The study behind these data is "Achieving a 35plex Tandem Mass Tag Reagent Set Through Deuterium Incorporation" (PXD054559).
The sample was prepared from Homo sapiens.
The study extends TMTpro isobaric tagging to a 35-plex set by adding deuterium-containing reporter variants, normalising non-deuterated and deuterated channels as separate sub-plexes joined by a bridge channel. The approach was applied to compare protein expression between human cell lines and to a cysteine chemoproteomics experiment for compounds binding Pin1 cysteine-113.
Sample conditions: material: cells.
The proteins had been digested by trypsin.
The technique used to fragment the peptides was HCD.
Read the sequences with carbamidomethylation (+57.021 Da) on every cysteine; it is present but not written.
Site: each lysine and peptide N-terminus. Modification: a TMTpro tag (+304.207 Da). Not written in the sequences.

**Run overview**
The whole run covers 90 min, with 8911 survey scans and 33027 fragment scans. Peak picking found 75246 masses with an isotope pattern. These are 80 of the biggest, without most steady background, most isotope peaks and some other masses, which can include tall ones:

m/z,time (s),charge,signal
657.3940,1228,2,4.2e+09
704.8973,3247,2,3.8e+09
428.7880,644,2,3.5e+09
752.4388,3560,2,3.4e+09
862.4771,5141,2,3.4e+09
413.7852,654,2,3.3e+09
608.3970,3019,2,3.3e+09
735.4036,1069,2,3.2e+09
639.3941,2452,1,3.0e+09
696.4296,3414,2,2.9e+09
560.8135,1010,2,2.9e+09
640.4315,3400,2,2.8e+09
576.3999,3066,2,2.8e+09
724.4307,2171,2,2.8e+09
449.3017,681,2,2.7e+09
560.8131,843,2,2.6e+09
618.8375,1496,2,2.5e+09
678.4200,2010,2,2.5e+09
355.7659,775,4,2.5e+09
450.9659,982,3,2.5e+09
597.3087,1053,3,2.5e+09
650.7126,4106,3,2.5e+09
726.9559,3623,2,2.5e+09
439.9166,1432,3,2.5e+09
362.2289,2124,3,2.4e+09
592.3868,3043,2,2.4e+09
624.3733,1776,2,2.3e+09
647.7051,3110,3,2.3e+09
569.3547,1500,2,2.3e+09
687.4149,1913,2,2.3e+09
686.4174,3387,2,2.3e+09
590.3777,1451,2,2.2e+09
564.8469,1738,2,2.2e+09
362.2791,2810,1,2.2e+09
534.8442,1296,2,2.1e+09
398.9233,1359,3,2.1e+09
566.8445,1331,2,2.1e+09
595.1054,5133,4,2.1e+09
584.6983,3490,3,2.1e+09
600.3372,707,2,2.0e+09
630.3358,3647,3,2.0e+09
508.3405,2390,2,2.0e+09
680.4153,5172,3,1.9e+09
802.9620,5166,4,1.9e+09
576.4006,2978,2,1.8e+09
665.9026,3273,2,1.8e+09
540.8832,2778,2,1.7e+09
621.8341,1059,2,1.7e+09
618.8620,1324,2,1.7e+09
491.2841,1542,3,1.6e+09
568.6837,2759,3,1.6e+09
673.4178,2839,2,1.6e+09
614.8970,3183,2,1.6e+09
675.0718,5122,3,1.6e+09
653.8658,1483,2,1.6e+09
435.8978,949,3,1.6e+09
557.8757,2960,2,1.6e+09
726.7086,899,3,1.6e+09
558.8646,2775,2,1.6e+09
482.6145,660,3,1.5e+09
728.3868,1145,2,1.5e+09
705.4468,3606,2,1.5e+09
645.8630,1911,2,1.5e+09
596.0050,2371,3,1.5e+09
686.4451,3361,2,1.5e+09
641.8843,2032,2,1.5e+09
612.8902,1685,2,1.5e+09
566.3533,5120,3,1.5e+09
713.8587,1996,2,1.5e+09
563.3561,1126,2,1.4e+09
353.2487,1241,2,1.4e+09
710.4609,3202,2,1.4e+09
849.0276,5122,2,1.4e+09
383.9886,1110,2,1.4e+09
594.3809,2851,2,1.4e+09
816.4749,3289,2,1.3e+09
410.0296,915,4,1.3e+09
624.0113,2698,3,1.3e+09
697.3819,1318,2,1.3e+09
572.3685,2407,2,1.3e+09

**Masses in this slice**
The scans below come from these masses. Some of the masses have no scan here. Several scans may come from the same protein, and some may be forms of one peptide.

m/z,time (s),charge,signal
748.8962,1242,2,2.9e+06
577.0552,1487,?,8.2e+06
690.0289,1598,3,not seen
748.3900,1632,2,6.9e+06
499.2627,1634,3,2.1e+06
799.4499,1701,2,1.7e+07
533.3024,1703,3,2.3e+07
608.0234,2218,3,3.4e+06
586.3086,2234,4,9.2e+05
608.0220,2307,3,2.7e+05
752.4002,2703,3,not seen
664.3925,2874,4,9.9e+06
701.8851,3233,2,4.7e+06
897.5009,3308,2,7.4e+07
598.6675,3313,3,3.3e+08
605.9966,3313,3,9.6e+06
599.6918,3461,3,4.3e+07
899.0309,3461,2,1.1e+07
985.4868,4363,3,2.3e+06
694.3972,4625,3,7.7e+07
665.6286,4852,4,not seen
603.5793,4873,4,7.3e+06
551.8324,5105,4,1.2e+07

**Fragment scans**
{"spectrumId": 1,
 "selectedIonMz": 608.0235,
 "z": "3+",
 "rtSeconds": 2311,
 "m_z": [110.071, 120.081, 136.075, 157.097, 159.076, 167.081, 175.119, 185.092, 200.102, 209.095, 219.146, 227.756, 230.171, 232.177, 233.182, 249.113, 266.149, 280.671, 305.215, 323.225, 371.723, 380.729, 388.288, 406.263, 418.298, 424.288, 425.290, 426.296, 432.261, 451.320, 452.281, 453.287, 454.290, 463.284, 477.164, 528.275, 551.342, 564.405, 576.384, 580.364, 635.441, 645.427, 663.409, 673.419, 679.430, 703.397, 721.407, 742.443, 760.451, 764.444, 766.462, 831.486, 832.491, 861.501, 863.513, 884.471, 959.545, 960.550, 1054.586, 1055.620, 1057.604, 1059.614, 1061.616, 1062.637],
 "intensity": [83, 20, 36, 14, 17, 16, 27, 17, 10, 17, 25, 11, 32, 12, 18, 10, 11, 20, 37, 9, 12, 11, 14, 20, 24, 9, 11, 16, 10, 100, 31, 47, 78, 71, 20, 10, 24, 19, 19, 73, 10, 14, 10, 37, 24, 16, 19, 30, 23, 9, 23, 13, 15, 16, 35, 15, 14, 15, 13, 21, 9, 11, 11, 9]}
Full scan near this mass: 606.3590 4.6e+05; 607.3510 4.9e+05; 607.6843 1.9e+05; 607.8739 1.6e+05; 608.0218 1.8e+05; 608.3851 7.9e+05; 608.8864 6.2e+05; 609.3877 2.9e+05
Identified fragments: 451.320 = y1 +K, 580.364 = y2 +E, 679.430 = y3 +V, 766.462 = y4 +S, 863.513 = y5 +P, 432.261 = y5²⁺, 406.263 = b1 +T, 463.284 = b2 +G, 673.419 = b4 +PL, 760.451 = b5 +S, 831.486 = b6 +A, 959.545 = b7 +Q, 742.443 = b5-H2O, 645.427 = a4, 305.215 = cleaved tag, 960.550 = b7+i
Putative IDs:
  TGPLSAQPSVEK - 0.99
Source protein: Centromere protein U (CENPU, Q71F23)

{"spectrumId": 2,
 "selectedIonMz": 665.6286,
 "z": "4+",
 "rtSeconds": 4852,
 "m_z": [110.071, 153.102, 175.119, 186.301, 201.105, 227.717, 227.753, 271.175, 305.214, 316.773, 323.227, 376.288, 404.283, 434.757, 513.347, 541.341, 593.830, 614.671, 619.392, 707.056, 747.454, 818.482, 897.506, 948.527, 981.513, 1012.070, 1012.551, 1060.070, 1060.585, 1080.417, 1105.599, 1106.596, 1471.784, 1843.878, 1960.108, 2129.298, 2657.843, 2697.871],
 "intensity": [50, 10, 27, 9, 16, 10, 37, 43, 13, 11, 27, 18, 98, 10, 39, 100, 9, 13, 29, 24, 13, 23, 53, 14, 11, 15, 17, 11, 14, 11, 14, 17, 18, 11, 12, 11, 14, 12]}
Identified fragments: none made
Putative IDs: no confident match

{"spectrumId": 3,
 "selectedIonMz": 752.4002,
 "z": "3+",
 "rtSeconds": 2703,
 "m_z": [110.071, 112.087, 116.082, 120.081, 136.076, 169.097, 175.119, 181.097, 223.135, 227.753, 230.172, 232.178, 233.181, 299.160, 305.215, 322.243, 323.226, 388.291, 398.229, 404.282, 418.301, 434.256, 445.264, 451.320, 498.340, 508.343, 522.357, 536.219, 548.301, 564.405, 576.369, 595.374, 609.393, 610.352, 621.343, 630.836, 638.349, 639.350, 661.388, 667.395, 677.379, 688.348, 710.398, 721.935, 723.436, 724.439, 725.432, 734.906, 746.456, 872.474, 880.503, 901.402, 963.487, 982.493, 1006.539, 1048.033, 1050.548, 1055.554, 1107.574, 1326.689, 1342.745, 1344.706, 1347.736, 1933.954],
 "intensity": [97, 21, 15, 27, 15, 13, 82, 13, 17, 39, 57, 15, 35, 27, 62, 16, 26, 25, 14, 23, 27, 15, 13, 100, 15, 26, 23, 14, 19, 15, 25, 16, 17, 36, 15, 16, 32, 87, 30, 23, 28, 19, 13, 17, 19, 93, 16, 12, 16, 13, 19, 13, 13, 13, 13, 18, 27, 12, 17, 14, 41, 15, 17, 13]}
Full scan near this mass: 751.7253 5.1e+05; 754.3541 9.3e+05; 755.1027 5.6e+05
Identified fragments: none made
Putative IDs: no confident match

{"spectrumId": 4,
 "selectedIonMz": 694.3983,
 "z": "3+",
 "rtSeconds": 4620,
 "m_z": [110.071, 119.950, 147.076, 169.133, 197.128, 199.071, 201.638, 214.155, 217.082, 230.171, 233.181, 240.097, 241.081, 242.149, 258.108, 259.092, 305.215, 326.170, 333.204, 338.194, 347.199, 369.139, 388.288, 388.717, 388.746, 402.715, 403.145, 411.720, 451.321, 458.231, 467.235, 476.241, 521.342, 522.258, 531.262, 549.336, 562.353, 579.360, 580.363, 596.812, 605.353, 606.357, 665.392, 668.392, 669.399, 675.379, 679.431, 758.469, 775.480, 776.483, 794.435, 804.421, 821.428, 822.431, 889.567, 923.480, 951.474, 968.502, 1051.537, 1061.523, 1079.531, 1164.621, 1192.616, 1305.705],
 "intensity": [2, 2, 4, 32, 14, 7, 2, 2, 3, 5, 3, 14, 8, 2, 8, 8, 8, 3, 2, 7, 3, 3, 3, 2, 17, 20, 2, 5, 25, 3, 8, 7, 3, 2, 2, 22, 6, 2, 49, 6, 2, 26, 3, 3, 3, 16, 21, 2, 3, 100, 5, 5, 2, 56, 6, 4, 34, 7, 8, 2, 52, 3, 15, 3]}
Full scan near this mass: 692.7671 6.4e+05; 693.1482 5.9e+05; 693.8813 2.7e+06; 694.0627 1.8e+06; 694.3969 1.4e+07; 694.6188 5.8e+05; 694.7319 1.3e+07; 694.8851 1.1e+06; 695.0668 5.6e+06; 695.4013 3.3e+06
Identified fragments: 451.321 = y1 +K, 580.363 = y2 +E, 679.431 = y3 +V, 776.483 = y4 +P, 388.746 = y4²⁺, 889.567 = y5 +L, 549.336 = b2 +PF, 606.357 = b3 +G, 822.431 = b5 +SE, 951.474 = b6 +E, 1079.531 = b7 +Q, 1192.616 = b8 +L, 1305.705 = b9 +L, 562.353 = y2-H2O, 758.469 = y4-H2O, 675.379 = b4-H2O, 804.421 = b5-H2O, 1061.523 = b7-H2O, 521.342 = a2, 794.435 = a5, 923.480 = a6, 1051.537 = a7, 1164.621 = a8, 169.133 = PV-CO internal, 197.128 = PV internal, 199.071 = SE-H2O internal, 214.155 = QL-CO internal, 217.082 = SE internal, 240.097 = EQ-H2O internal, 241.081 = EE-H2O internal, 242.149 = QL internal, 258.108 = EQ internal, 259.092 = EE internal, 326.170 = PVE internal, 403.145 = GSEE internal, 305.215 = cleaved tag
Putative IDs:
  PFGSEEQLLPVEK - 0.99
Source protein: U5 small nuclear ribonucleoprotein 200 kDa helicase (SNRNP200, O75643)

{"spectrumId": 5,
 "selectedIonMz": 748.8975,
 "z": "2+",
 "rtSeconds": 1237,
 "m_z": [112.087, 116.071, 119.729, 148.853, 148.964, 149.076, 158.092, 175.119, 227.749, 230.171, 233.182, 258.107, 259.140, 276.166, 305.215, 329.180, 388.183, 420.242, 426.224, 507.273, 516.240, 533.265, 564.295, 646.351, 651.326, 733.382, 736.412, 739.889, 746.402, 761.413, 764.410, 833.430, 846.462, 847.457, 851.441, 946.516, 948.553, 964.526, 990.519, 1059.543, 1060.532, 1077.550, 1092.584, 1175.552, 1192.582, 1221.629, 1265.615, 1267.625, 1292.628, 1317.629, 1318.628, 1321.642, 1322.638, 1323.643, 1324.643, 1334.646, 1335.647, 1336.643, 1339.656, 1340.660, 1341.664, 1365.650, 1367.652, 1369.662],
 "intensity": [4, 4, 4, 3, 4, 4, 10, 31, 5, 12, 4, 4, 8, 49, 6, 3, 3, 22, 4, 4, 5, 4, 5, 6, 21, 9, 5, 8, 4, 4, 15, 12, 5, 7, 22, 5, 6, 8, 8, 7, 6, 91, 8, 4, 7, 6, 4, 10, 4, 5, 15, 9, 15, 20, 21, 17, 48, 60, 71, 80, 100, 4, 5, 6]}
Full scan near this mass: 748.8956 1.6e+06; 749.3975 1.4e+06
Identified fragments: 175.119 = y1 +R, 276.166 = y2 +T, 533.265 = y4 +QE, 646.351 = y5 +L, 733.382 = y6 +S, 846.462 = y7 +I, 990.519 = y9 +GS, 1077.550 = y10 +S, 420.242 = b1 +D, 507.273 = b2 +S, 564.295 = b3 +G, 651.326 = b4 +S, 764.410 = b5 +I, 851.441 = b6 +S, 964.526 = b7 +L, 1092.584 = b8 +Q, 1221.629 = b9 +E, 158.092 = y1-NH3, 259.140 = y2-NH3, 388.183 = y3-NH3, 516.240 = y4-NH3, 1059.543 = y10-H2O, 1060.532 = y10-NH3, 746.402 = b5-H2O, 833.430 = b6-H2O, 946.516 = b7-H2O, 736.412 = a5, 739.889 = precursor-H2O²⁺, 329.180 = SLQ internal, 112.087 = imm(R-NH3), 305.215 = cleaved tag
Putative IDs:
  DSGSISLQETR - 0.99
Source protein: STE20-like serine/threonine-protein kinase (SLK, Q9H2G2)

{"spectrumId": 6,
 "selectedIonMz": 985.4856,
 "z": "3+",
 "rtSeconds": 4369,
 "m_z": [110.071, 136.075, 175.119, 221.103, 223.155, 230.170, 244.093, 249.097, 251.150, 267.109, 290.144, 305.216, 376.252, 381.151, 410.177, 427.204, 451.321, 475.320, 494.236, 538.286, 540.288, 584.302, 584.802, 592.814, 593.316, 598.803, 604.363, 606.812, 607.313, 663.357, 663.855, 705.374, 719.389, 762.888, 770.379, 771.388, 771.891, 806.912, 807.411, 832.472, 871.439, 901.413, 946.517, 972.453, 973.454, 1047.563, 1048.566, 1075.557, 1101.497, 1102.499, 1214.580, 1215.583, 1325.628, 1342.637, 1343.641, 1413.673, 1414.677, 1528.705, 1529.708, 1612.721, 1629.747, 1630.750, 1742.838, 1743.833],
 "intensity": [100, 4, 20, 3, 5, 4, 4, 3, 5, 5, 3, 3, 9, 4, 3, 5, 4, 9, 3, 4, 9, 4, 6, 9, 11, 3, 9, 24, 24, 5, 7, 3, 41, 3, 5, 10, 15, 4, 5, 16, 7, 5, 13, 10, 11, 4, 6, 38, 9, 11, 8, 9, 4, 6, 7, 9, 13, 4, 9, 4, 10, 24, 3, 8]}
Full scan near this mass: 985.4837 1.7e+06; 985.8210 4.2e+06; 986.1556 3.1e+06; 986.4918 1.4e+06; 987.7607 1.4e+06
Identified fragments: 175.119 = y1 +R, 290.144 = y2 +D, 427.204 = y3 +H, 540.288 = y4 +L, 770.379 = y6 +TE, 901.413 = y7 +M, 972.453 = y8 +A, 1101.497 = y9 +E, 1214.580 = y10 +L, 1342.637 = y11 +Q, 1413.673 = y12 +A, 1528.705 = y13 +D, 1629.747 = y14 +T, 1742.838 = y15 +I, 376.252 = b1 +A, 475.320 = b2 +V, 604.363 = b3 +E, 719.389 = b4 +D, 832.472 = b5 +I, 946.517 = b6 +N, 1075.557 = b7 +E, 606.812 = b8²⁺ +H, 663.357 = b9²⁺ +I, 771.388 = b11²⁺ +TD, 806.912 = b12²⁺ +A, 410.177 = y3-NH3, 1325.628 = y11-NH3, 1612.721 = y14-NH3, 1047.563 = a7, 223.155 = HI-CO internal, 244.093 = NE internal, 249.097 = EH-H2O internal, 251.150 = HI internal, 267.109 = EH internal, 381.151 = NEH internal, 494.236 = INEH internal, 110.071 = imm(H), 305.216 = cleaved tag, 607.313 = b8²⁺+i, 663.855 = b9²⁺+i, 771.891 = b11²⁺+i, 807.411 = b12²⁺+i, 973.454 = y8+i, 1102.499 = y9+i, 1215.583 = y10+i, 1343.641 = y11+i, 1414.677 = y12+i
Putative IDs:
  AVEDINEHITDAQLEAMTELHDR - 0.99
Source protein: STE20-like serine/threonine-protein kinase (SLK, Q9H2G2)

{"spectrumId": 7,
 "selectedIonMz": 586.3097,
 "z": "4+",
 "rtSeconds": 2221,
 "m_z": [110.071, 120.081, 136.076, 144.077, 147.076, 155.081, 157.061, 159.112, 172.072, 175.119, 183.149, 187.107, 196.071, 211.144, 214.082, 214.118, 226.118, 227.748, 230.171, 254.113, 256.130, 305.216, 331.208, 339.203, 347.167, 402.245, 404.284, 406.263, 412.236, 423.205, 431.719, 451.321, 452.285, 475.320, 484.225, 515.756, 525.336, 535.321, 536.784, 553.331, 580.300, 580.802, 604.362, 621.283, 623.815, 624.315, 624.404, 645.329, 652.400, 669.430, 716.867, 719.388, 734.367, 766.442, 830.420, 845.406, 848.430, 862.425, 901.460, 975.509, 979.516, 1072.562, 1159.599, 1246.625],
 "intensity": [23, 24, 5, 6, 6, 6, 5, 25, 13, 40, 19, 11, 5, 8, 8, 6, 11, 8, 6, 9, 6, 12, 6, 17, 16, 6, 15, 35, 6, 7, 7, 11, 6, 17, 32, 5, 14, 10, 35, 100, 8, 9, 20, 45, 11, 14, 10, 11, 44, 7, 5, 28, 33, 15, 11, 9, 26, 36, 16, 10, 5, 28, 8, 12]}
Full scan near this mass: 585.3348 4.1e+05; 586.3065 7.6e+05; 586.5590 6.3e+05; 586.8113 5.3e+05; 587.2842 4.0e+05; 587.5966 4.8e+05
Identified fragments: 175.119 = y1 +R, 347.167 = y3 +GD, 484.225 = y4 +H, 621.283 = y5 +H, 734.367 = y6 +L, 862.425 = y7 +Q, 431.719 = y7²⁺, 975.509 = y8 +I, 1072.562 = y9 +P, 536.784 = y9²⁺, 1159.599 = y10 +S, 580.300 = y10²⁺, 1246.625 = y11 +S, 623.815 = y11²⁺, 716.867 = y13²⁺ +SV, 406.263 = b1 +T, 553.331 = b2 +F, 652.400 = b3 +V, 766.442 = b4 +N, 845.406 = y7-NH3, 423.205 = y7-NH3²⁺, 535.321 = b2-H2O, 979.516 = b7-H2O, 525.336 = a2, 624.404 = a3, 144.077 = NG-CO internal, 159.112 = SV-CO internal, 172.072 = NG internal, 183.149 = PI-CO internal, 187.107 = SV internal, 211.144 = PI internal, 214.118 = VN internal, 339.203 = PIQ internal, 452.285 = PIQL internal, 110.071 = imm(H), 120.081 = imm(F), 305.216 = cleaved tag, 580.802 = y10²⁺+i, 624.315 = y11²⁺+i
Putative IDs:
  TFVNGSSVSSPIQLHHGDR - 0.99
Source protein: Kinesin-like protein KIF13B (KIF13B, Q9NQT8)

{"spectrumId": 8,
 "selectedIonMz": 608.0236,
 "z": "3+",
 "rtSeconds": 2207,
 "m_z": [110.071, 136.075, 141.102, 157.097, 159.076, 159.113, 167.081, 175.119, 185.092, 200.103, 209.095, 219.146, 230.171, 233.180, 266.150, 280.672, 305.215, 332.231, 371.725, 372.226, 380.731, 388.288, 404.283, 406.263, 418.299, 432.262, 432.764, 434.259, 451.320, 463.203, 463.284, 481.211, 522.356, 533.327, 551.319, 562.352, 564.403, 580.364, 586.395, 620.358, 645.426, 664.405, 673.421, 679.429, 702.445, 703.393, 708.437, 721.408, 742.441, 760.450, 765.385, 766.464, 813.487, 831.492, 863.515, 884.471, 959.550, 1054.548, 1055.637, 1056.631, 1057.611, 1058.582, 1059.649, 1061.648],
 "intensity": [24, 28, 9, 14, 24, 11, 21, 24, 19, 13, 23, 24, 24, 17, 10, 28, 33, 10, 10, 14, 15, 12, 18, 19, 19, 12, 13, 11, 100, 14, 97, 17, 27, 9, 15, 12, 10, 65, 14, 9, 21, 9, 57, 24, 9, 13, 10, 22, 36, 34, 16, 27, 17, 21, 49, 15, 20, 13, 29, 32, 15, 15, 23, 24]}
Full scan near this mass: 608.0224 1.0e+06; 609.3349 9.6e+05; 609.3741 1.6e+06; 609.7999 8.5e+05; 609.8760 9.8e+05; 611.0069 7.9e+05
The same precursor as scan 1, but 2 min earlier. The peaks in common include that scan's b6, b7, y1, y2, y3, y4, y5 and y5²⁺.
Identified fragments: 451.320 = y1 +K, 580.364 = y2 +E, 679.429 = y3 +V, 766.464 = y4 +S, 863.515 = y5 +P, 432.262 = y5²⁺, 406.263 = b1 +T, 463.284 = b2 +G, 673.421 = b4 +PL, 760.450 = b5 +S, 831.492 = b6 +A, 959.550 = b7 +Q, 562.352 = y2-H2O, 742.441 = b5-H2O, 813.487 = b6-H2O, 645.426 = a4, 157.097 = PS-CO internal, 159.076 = SA internal, 167.081 = PS-H2O internal, 185.092 = PS internal, 200.103 = AQ internal, 305.215 = cleaved tag, 432.764 = y5²⁺+i
Putative IDs:
  TGPLSAQPSVEK - 0.99
Source protein: Centromere protein U (CENPU, Q71F23)

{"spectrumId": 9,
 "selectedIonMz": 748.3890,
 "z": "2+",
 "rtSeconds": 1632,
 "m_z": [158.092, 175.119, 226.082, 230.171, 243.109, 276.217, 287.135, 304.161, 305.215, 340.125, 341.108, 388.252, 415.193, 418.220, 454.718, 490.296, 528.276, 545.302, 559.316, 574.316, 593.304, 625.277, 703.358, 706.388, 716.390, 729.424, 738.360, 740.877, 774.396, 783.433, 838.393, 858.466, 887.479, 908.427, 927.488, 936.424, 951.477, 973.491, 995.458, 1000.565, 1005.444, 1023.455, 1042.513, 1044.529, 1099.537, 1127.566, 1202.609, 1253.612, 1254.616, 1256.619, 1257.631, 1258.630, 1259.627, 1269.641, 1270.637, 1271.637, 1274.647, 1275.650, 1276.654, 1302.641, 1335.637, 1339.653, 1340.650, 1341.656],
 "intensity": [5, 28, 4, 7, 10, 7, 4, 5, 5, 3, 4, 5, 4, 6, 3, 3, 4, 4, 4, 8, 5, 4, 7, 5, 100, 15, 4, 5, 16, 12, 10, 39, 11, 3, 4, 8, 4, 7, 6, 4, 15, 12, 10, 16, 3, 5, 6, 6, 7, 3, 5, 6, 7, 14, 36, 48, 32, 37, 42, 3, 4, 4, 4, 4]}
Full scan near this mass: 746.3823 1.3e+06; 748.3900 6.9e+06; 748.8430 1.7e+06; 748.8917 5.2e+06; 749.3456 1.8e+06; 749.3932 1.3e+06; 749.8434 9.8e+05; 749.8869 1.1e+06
Identified fragments: 175.119 = y1 +R, 304.161 = y2 +E, 545.302 = y4 +LQ, 729.424 = y6 +AI, 858.466 = y7 +E, 973.491 = y8 +D, 1044.529 = y9 +A, 838.393 = b5, 951.477 = b6 +I, 158.092 = y1-NH3, 287.135 = y2-NH3, 415.193 = y3-NH3, 528.276 = y4-NH3, 574.316 = b3-CH4SO, 703.358 = b4-CH4SO, 774.396 = b5-CH4SO, 887.479 = b6-CH4SO, 1000.565 = b7-CH4SO, 716.390 = precursor-CH4SO²⁺, 305.215 = cleaved tag
Putative IDs:
  M[Oxidation]ADEAILQER - 0.99
Source protein: Nuclear receptor coactivator 5 (NCOA5, Q9HCD5)

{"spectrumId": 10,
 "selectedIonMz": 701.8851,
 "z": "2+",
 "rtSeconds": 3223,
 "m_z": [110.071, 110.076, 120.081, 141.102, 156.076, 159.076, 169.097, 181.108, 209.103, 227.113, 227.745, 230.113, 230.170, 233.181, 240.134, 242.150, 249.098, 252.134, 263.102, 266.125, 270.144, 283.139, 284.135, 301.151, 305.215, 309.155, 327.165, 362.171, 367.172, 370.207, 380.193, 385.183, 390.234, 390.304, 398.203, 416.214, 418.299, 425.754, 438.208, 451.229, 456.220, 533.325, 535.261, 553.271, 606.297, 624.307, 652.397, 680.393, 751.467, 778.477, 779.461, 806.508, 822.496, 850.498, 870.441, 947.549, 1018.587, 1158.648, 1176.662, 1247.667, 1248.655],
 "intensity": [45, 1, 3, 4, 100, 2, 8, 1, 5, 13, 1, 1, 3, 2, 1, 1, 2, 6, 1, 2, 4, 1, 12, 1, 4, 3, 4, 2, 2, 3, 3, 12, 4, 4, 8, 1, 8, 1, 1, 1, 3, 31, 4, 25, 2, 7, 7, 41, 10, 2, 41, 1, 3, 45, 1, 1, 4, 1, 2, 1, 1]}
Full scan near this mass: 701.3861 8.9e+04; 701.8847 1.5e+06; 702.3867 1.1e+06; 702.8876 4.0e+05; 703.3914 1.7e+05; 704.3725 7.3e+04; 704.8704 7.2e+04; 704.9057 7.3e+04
Identified fragments: 156.076 = y1 +H, 227.113 = y2 +A, 284.135 = y3 +G, 385.183 = y4 +T, 456.220 = y5 +A, 553.271 = y6 +P, 624.307 = y7 +A, 870.441 = y9 +FV, 418.299 = b1 +L, 533.325 = b2 +D, 680.393 = b3 +F, 779.461 = b4 +V, 850.498 = b5 +A, 947.549 = b6 +P, 1018.587 = b7 +A, 1176.662 = b9 +TG, 209.103 = y2-H2O, 266.125 = y3-H2O, 367.172 = y4-H2O, 438.208 = y5-H2O, 535.261 = y6-H2O, 606.297 = y7-H2O, 1158.648 = b9-H2O, 390.304 = a1, 652.397 = a3, 751.467 = a4, 141.102 = AP-CO internal, 159.076 = TG internal, 169.097 = AP internal, 230.113 = ATG internal, 240.134 = APA internal, 252.134 = PAT-H2O internal, 263.102 = DF internal, 270.144 = PAT internal, 301.151 = ATGA internal, 327.165 = PATG internal, 362.171 = DFV internal, 398.203 = PATGA internal, 110.071 = imm(H), 120.081 = imm(F), 305.215 = cleaved tag
Putative IDs:
  LDFVAPATGAH - 0.99
Source protein: U5 small nuclear ribonucleoprotein 200 kDa helicase (SNRNP200, O75643)

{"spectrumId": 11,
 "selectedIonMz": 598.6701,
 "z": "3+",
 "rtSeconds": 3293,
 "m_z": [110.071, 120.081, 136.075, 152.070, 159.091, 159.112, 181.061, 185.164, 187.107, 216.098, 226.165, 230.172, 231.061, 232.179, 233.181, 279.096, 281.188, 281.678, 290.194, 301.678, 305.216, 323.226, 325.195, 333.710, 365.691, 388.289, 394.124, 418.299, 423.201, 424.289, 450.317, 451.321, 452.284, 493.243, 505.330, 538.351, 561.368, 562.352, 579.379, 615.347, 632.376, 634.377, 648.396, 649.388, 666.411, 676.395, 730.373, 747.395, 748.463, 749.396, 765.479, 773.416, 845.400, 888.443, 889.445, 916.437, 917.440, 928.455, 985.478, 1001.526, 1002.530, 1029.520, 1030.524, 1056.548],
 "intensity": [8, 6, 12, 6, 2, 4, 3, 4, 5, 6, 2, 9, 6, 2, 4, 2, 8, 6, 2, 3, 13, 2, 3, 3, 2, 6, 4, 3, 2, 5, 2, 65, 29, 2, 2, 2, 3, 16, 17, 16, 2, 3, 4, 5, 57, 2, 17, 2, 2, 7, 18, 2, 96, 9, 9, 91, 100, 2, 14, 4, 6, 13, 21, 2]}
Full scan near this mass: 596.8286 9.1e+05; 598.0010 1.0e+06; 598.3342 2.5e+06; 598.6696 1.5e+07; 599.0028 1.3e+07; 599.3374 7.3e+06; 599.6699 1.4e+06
Identified fragments: 451.321 = y1 +K, 226.165 = y1²⁺, 579.379 = y2 +Q, 290.194 = y2²⁺, 666.411 = y3 +S, 333.710 = y3²⁺, 765.479 = y4 +V, 452.284 = b1 +F, 615.347 = b2 +Y, 730.373 = b3 +D, 845.400 = b4 +D, 916.437 = b5 +A, 1029.520 = b6 +I, 561.368 = y2-H2O, 562.352 = y2-NH3, 281.678 = y2-NH3²⁺, 648.396 = y3-H2O, 649.388 = y3-NH3, 325.195 = y3-NH3²⁺, 424.289 = a1, 888.443 = a5, 1001.526 = a6, 159.112 = VS-CO internal, 187.107 = VS internal, 216.098 = SQ internal, 231.061 = DD internal, 279.096 = YD internal, 394.124 = YDD internal, 120.081 = imm(F), 136.075 = imm(Y), 305.216 = cleaved tag, 889.445 = a5+i, 917.440 = b5+i
Putative IDs:
  FYDDAIVSQK - 0.99
Source protein: U5 small nuclear ribonucleoprotein 200 kDa helicase (SNRNP200, O75643)

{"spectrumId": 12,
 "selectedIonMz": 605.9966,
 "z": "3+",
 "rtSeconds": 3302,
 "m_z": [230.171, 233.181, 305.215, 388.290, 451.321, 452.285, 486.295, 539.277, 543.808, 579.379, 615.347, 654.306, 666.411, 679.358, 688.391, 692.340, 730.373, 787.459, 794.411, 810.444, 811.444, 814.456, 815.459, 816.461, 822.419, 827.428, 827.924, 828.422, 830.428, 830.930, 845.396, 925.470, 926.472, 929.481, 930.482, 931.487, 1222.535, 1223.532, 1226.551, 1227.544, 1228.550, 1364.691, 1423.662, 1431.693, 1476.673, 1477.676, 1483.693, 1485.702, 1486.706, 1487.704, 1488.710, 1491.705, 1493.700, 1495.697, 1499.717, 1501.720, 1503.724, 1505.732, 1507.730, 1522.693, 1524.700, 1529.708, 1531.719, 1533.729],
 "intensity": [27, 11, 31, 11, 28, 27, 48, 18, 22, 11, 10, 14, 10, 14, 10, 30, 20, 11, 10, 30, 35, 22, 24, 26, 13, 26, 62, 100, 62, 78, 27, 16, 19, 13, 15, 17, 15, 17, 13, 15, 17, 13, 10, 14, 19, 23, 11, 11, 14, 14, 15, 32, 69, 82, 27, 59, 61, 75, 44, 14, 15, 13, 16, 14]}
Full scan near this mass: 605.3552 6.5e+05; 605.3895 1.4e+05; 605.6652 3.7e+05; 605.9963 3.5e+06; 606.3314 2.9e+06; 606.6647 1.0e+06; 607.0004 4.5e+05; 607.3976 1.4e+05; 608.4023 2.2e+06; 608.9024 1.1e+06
Identified fragments: none made
Putative IDs: no peptide assigned

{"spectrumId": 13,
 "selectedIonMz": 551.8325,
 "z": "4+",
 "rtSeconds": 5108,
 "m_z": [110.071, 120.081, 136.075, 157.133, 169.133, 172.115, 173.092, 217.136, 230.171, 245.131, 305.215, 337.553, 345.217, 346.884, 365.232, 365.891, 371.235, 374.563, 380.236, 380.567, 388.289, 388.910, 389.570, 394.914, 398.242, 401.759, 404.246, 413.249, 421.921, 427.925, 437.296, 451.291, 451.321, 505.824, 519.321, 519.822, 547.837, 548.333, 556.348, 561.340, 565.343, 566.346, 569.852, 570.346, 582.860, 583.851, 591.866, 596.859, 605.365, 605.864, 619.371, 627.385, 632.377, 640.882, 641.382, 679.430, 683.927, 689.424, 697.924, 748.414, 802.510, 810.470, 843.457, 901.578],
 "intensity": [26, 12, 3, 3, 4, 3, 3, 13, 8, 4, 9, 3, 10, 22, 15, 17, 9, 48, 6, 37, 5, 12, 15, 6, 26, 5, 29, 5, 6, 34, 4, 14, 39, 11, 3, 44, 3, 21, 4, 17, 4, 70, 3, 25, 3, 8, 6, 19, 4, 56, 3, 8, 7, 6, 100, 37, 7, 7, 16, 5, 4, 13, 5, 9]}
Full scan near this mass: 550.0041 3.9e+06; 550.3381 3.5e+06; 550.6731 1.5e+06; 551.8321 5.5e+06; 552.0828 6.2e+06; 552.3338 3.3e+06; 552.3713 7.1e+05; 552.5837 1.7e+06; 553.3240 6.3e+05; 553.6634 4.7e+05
Identified fragments: 451.321 = y1 +K, 566.346 = y2 +D, 679.430 = y3 +L, 810.470 = y4 +M, 689.424 = b3 +RLD, 345.217 = b3²⁺, 802.510 = b4 +L, 401.759 = b4²⁺, 901.578 = b5 +V, 451.291 = b5²⁺, 519.822 = b6²⁺ +H, 346.884 = b6³⁺, 570.346 = b7²⁺ +T, 380.567 = b7³⁺, 605.864 = b8²⁺ +A, 404.246 = b8³⁺, 641.382 = b9²⁺ +A, 427.925 = b9³⁺, 697.924 = b10²⁺ +L, 548.333 = y2-H2O, 561.340 = b7-H2O²⁺, 596.859 = b8-H2O²⁺, 632.377 = b9-H2O²⁺, 173.092 = TA internal, 217.136 = LM-CO internal, 245.131 = LM internal, 110.071 = imm(H), 305.215 = cleaved tag
Putative IDs:
  RLDLVHTAALMLDK - 0.99
Source protein: U5 small nuclear ribonucleoprotein 200 kDa helicase (SNRNP200, O75643)

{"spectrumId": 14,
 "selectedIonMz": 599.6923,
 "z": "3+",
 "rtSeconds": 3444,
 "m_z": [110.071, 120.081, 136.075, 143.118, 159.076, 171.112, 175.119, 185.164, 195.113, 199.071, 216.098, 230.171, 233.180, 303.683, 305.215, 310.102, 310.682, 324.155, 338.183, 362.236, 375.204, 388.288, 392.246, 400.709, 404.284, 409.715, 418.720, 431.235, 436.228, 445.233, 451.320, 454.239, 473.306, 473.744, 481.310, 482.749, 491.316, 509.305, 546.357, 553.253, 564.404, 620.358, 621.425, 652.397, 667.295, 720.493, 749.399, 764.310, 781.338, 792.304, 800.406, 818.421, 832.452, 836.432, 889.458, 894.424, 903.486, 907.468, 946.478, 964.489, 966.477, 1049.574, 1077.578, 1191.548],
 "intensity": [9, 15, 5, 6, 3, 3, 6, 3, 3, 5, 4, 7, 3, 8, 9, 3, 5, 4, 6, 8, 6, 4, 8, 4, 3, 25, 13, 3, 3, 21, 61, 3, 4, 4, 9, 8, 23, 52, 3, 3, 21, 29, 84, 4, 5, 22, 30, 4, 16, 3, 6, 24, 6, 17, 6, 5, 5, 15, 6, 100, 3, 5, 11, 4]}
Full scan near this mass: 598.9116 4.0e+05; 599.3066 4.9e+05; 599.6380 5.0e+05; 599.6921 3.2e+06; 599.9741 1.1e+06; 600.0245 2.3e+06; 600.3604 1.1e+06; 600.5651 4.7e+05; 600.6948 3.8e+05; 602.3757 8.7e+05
Identified fragments: 451.320 = y1 +K, 564.404 = y2 +L, 621.425 = y3 +G, 720.493 = y4 +V, 392.246 = b1 +S, 491.316 = b2 +V, 620.358 = b3 +E, 749.399 = b4 +E, 836.432 = b5 +S, 907.468 = b6 +A, 964.489 = b7 +G, 1077.578 = b8 +L, 473.306 = b2-H2O, 818.421 = b5-H2O, 889.458 = b6-H2O, 946.478 = b7-H2O, 1049.574 = a8, 143.118 = GL-CO internal, 159.076 = SA internal, 171.112 = GL internal, 216.098 = SAG internal, 305.215 = cleaved tag
Putative IDs:
  SVEESAGLVGLK - 0.99
Source protein: Protein FMC1 homolog (FMC1, Q96HJ9)
Another precursor seems to contribute: GFPPEAINNFCAR, charge 3, m/z 599.64; its peaks: 175.119 = y1, 509.305 = b2, 553.253 = y4, 667.295 = y5, 781.338 = y6, 832.452 = b5, 894.424 = y7, 903.486 = b6

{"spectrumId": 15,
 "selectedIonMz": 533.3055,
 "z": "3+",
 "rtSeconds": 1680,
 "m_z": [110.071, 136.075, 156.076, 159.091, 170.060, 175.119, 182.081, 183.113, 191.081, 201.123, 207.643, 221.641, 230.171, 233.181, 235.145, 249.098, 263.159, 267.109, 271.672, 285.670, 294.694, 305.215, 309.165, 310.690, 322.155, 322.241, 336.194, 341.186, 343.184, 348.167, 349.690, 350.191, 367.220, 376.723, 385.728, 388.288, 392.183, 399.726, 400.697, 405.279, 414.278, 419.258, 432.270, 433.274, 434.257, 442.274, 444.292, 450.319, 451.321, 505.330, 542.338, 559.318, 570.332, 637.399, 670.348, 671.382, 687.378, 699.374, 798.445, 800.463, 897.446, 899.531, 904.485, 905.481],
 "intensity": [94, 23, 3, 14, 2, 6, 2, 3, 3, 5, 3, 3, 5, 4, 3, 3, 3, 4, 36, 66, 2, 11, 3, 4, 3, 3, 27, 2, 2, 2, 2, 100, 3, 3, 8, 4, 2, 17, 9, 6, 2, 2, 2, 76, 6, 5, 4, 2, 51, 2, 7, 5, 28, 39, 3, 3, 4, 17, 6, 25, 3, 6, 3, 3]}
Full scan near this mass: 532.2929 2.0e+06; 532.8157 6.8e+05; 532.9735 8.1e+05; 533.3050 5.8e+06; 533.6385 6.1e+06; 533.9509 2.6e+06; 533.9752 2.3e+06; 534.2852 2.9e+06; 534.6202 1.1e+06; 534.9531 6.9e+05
Identified fragments: 451.321 = y1 +K, 637.399 = y2 +W, 800.463 = y3 +Y, 899.531 = y4 +V, 433.274 = b1 +Q, 570.332 = b2 +H, 285.670 = b2²⁺, 699.374 = b3 +E, 350.191 = b3²⁺, 798.445 = b4 +V, 399.726 = b4²⁺, 310.690 = y2-NH3²⁺, 341.186 = b3-H2O²⁺, 405.279 = a1, 542.338 = a2, 671.382 = a3, 249.098 = HE-H2O internal, 267.109 = HE internal, 392.183 = EVY internal, 110.071 = imm(H), 136.075 = imm(Y), 159.091 = imm(W), 305.215 = cleaved tag
Putative IDs:
  QHEVYWK - 0.99
Source protein: Semaphorin-4D (SEMA4D, Q92854)

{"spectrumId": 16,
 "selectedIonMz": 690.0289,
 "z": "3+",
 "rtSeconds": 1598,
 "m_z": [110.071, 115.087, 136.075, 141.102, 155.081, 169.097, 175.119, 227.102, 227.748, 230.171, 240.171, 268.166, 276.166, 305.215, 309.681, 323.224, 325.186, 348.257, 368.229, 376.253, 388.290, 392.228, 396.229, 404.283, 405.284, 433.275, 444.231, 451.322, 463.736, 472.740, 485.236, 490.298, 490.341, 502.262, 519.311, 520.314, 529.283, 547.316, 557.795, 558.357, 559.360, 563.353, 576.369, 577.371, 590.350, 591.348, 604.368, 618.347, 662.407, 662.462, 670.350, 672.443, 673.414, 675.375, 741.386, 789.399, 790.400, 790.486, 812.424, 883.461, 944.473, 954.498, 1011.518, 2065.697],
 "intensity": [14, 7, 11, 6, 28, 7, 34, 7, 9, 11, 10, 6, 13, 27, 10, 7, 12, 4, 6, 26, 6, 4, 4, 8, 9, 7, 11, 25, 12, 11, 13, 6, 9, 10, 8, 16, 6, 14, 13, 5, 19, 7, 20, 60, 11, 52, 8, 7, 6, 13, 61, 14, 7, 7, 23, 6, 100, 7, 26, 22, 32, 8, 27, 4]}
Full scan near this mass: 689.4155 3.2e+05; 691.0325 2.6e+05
Identified fragments: 175.119 = y1 +R, 276.166 = y2 +T, 502.262 = y4 +PE, 670.350 = y6 +PA, 741.386 = y7 +A, 812.424 = y8 +A, 883.461 = y9 +A, 954.498 = y10 +A, 1011.518 = y11 +G, 376.253 = b1 +A, 433.275 = b2 +G, 490.298 = b3 +G, 547.316 = b4 +G, 618.347 = b5 +A, 675.375 = b6 +G, 790.400 = b7 +D, 944.473 = b9 +PG, 485.236 = y4-NH3, 348.257 = a1, 141.102 = AP-CO internal, 155.081 = PG internal, 169.097 = AP internal, 227.102 = PE internal, 268.166 = PGL internal, 325.186 = PGLG internal, 305.215 = cleaved tag
Putative IDs:
  AGGGAGDPGLGAAAAPAPETR - 0.99
Source protein: Ras-related protein Rab-32 (RAB32, Q13637)

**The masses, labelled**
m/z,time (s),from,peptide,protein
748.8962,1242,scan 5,DSGSISLQETR,SLK
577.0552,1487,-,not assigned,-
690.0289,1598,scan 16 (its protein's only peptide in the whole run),AGGGAGDPGLGAAAAPAPETR,RAB32 (rests on one peptide)
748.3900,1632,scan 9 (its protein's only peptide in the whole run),M[Oxidation]ADEAILQER,NCOA5 (rests on one peptide)
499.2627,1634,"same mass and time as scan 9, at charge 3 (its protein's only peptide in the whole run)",M[Oxidation]ADEAILQER,NCOA5 (rests on one peptide)
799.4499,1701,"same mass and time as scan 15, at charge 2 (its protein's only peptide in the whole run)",QHEVYWK,SEMA4D (rests on one peptide)
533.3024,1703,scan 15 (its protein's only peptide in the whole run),QHEVYWK,SEMA4D (rests on one peptide)
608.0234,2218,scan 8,TGPLSAQPSVEK,CENPU
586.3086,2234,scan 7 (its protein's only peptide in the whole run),TFVNGSSVSSPIQLHHGDR,KIF13B (rests on one peptide)
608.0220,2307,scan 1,TGPLSAQPSVEK,CENPU
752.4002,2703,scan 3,not assigned,-
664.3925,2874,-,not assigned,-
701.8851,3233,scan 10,LDFVAPATGAH,SNRNP200
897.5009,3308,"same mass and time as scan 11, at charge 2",FYDDAIVSQK,SNRNP200
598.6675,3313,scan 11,FYDDAIVSQK,SNRNP200
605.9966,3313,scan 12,not assigned,-
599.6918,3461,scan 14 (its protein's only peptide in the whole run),SVEESAGLVGLK,FMC1 (rests on one peptide)
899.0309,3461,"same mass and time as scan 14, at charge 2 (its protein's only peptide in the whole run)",SVEESAGLVGLK,FMC1 (rests on one peptide)
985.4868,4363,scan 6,AVEDINEHITDAQLEAMTELHDR,SLK
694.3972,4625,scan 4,PFGSEEQLLPVEK,SNRNP200
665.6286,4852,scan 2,not assigned,-
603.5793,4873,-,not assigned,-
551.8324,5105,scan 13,RLDLVHTAALMLDK,SNRNP200

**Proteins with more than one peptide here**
- Scans 4, 10, 11 and 13: 4 peptides of U5 small nuclear ribonucleoprotein 200 kDa helicase (SNRNP200, O75643). These scans cover residues 275-284, 454-466, 953-966 and 2092-2102 of its 2136 residues.
- Scans 5 and 6: 2 peptides of STE20-like serine/threonine-protein kinase (SLK, Q9H2G2). These scans cover residues 393-415 and 776-786 of its 1235 residues.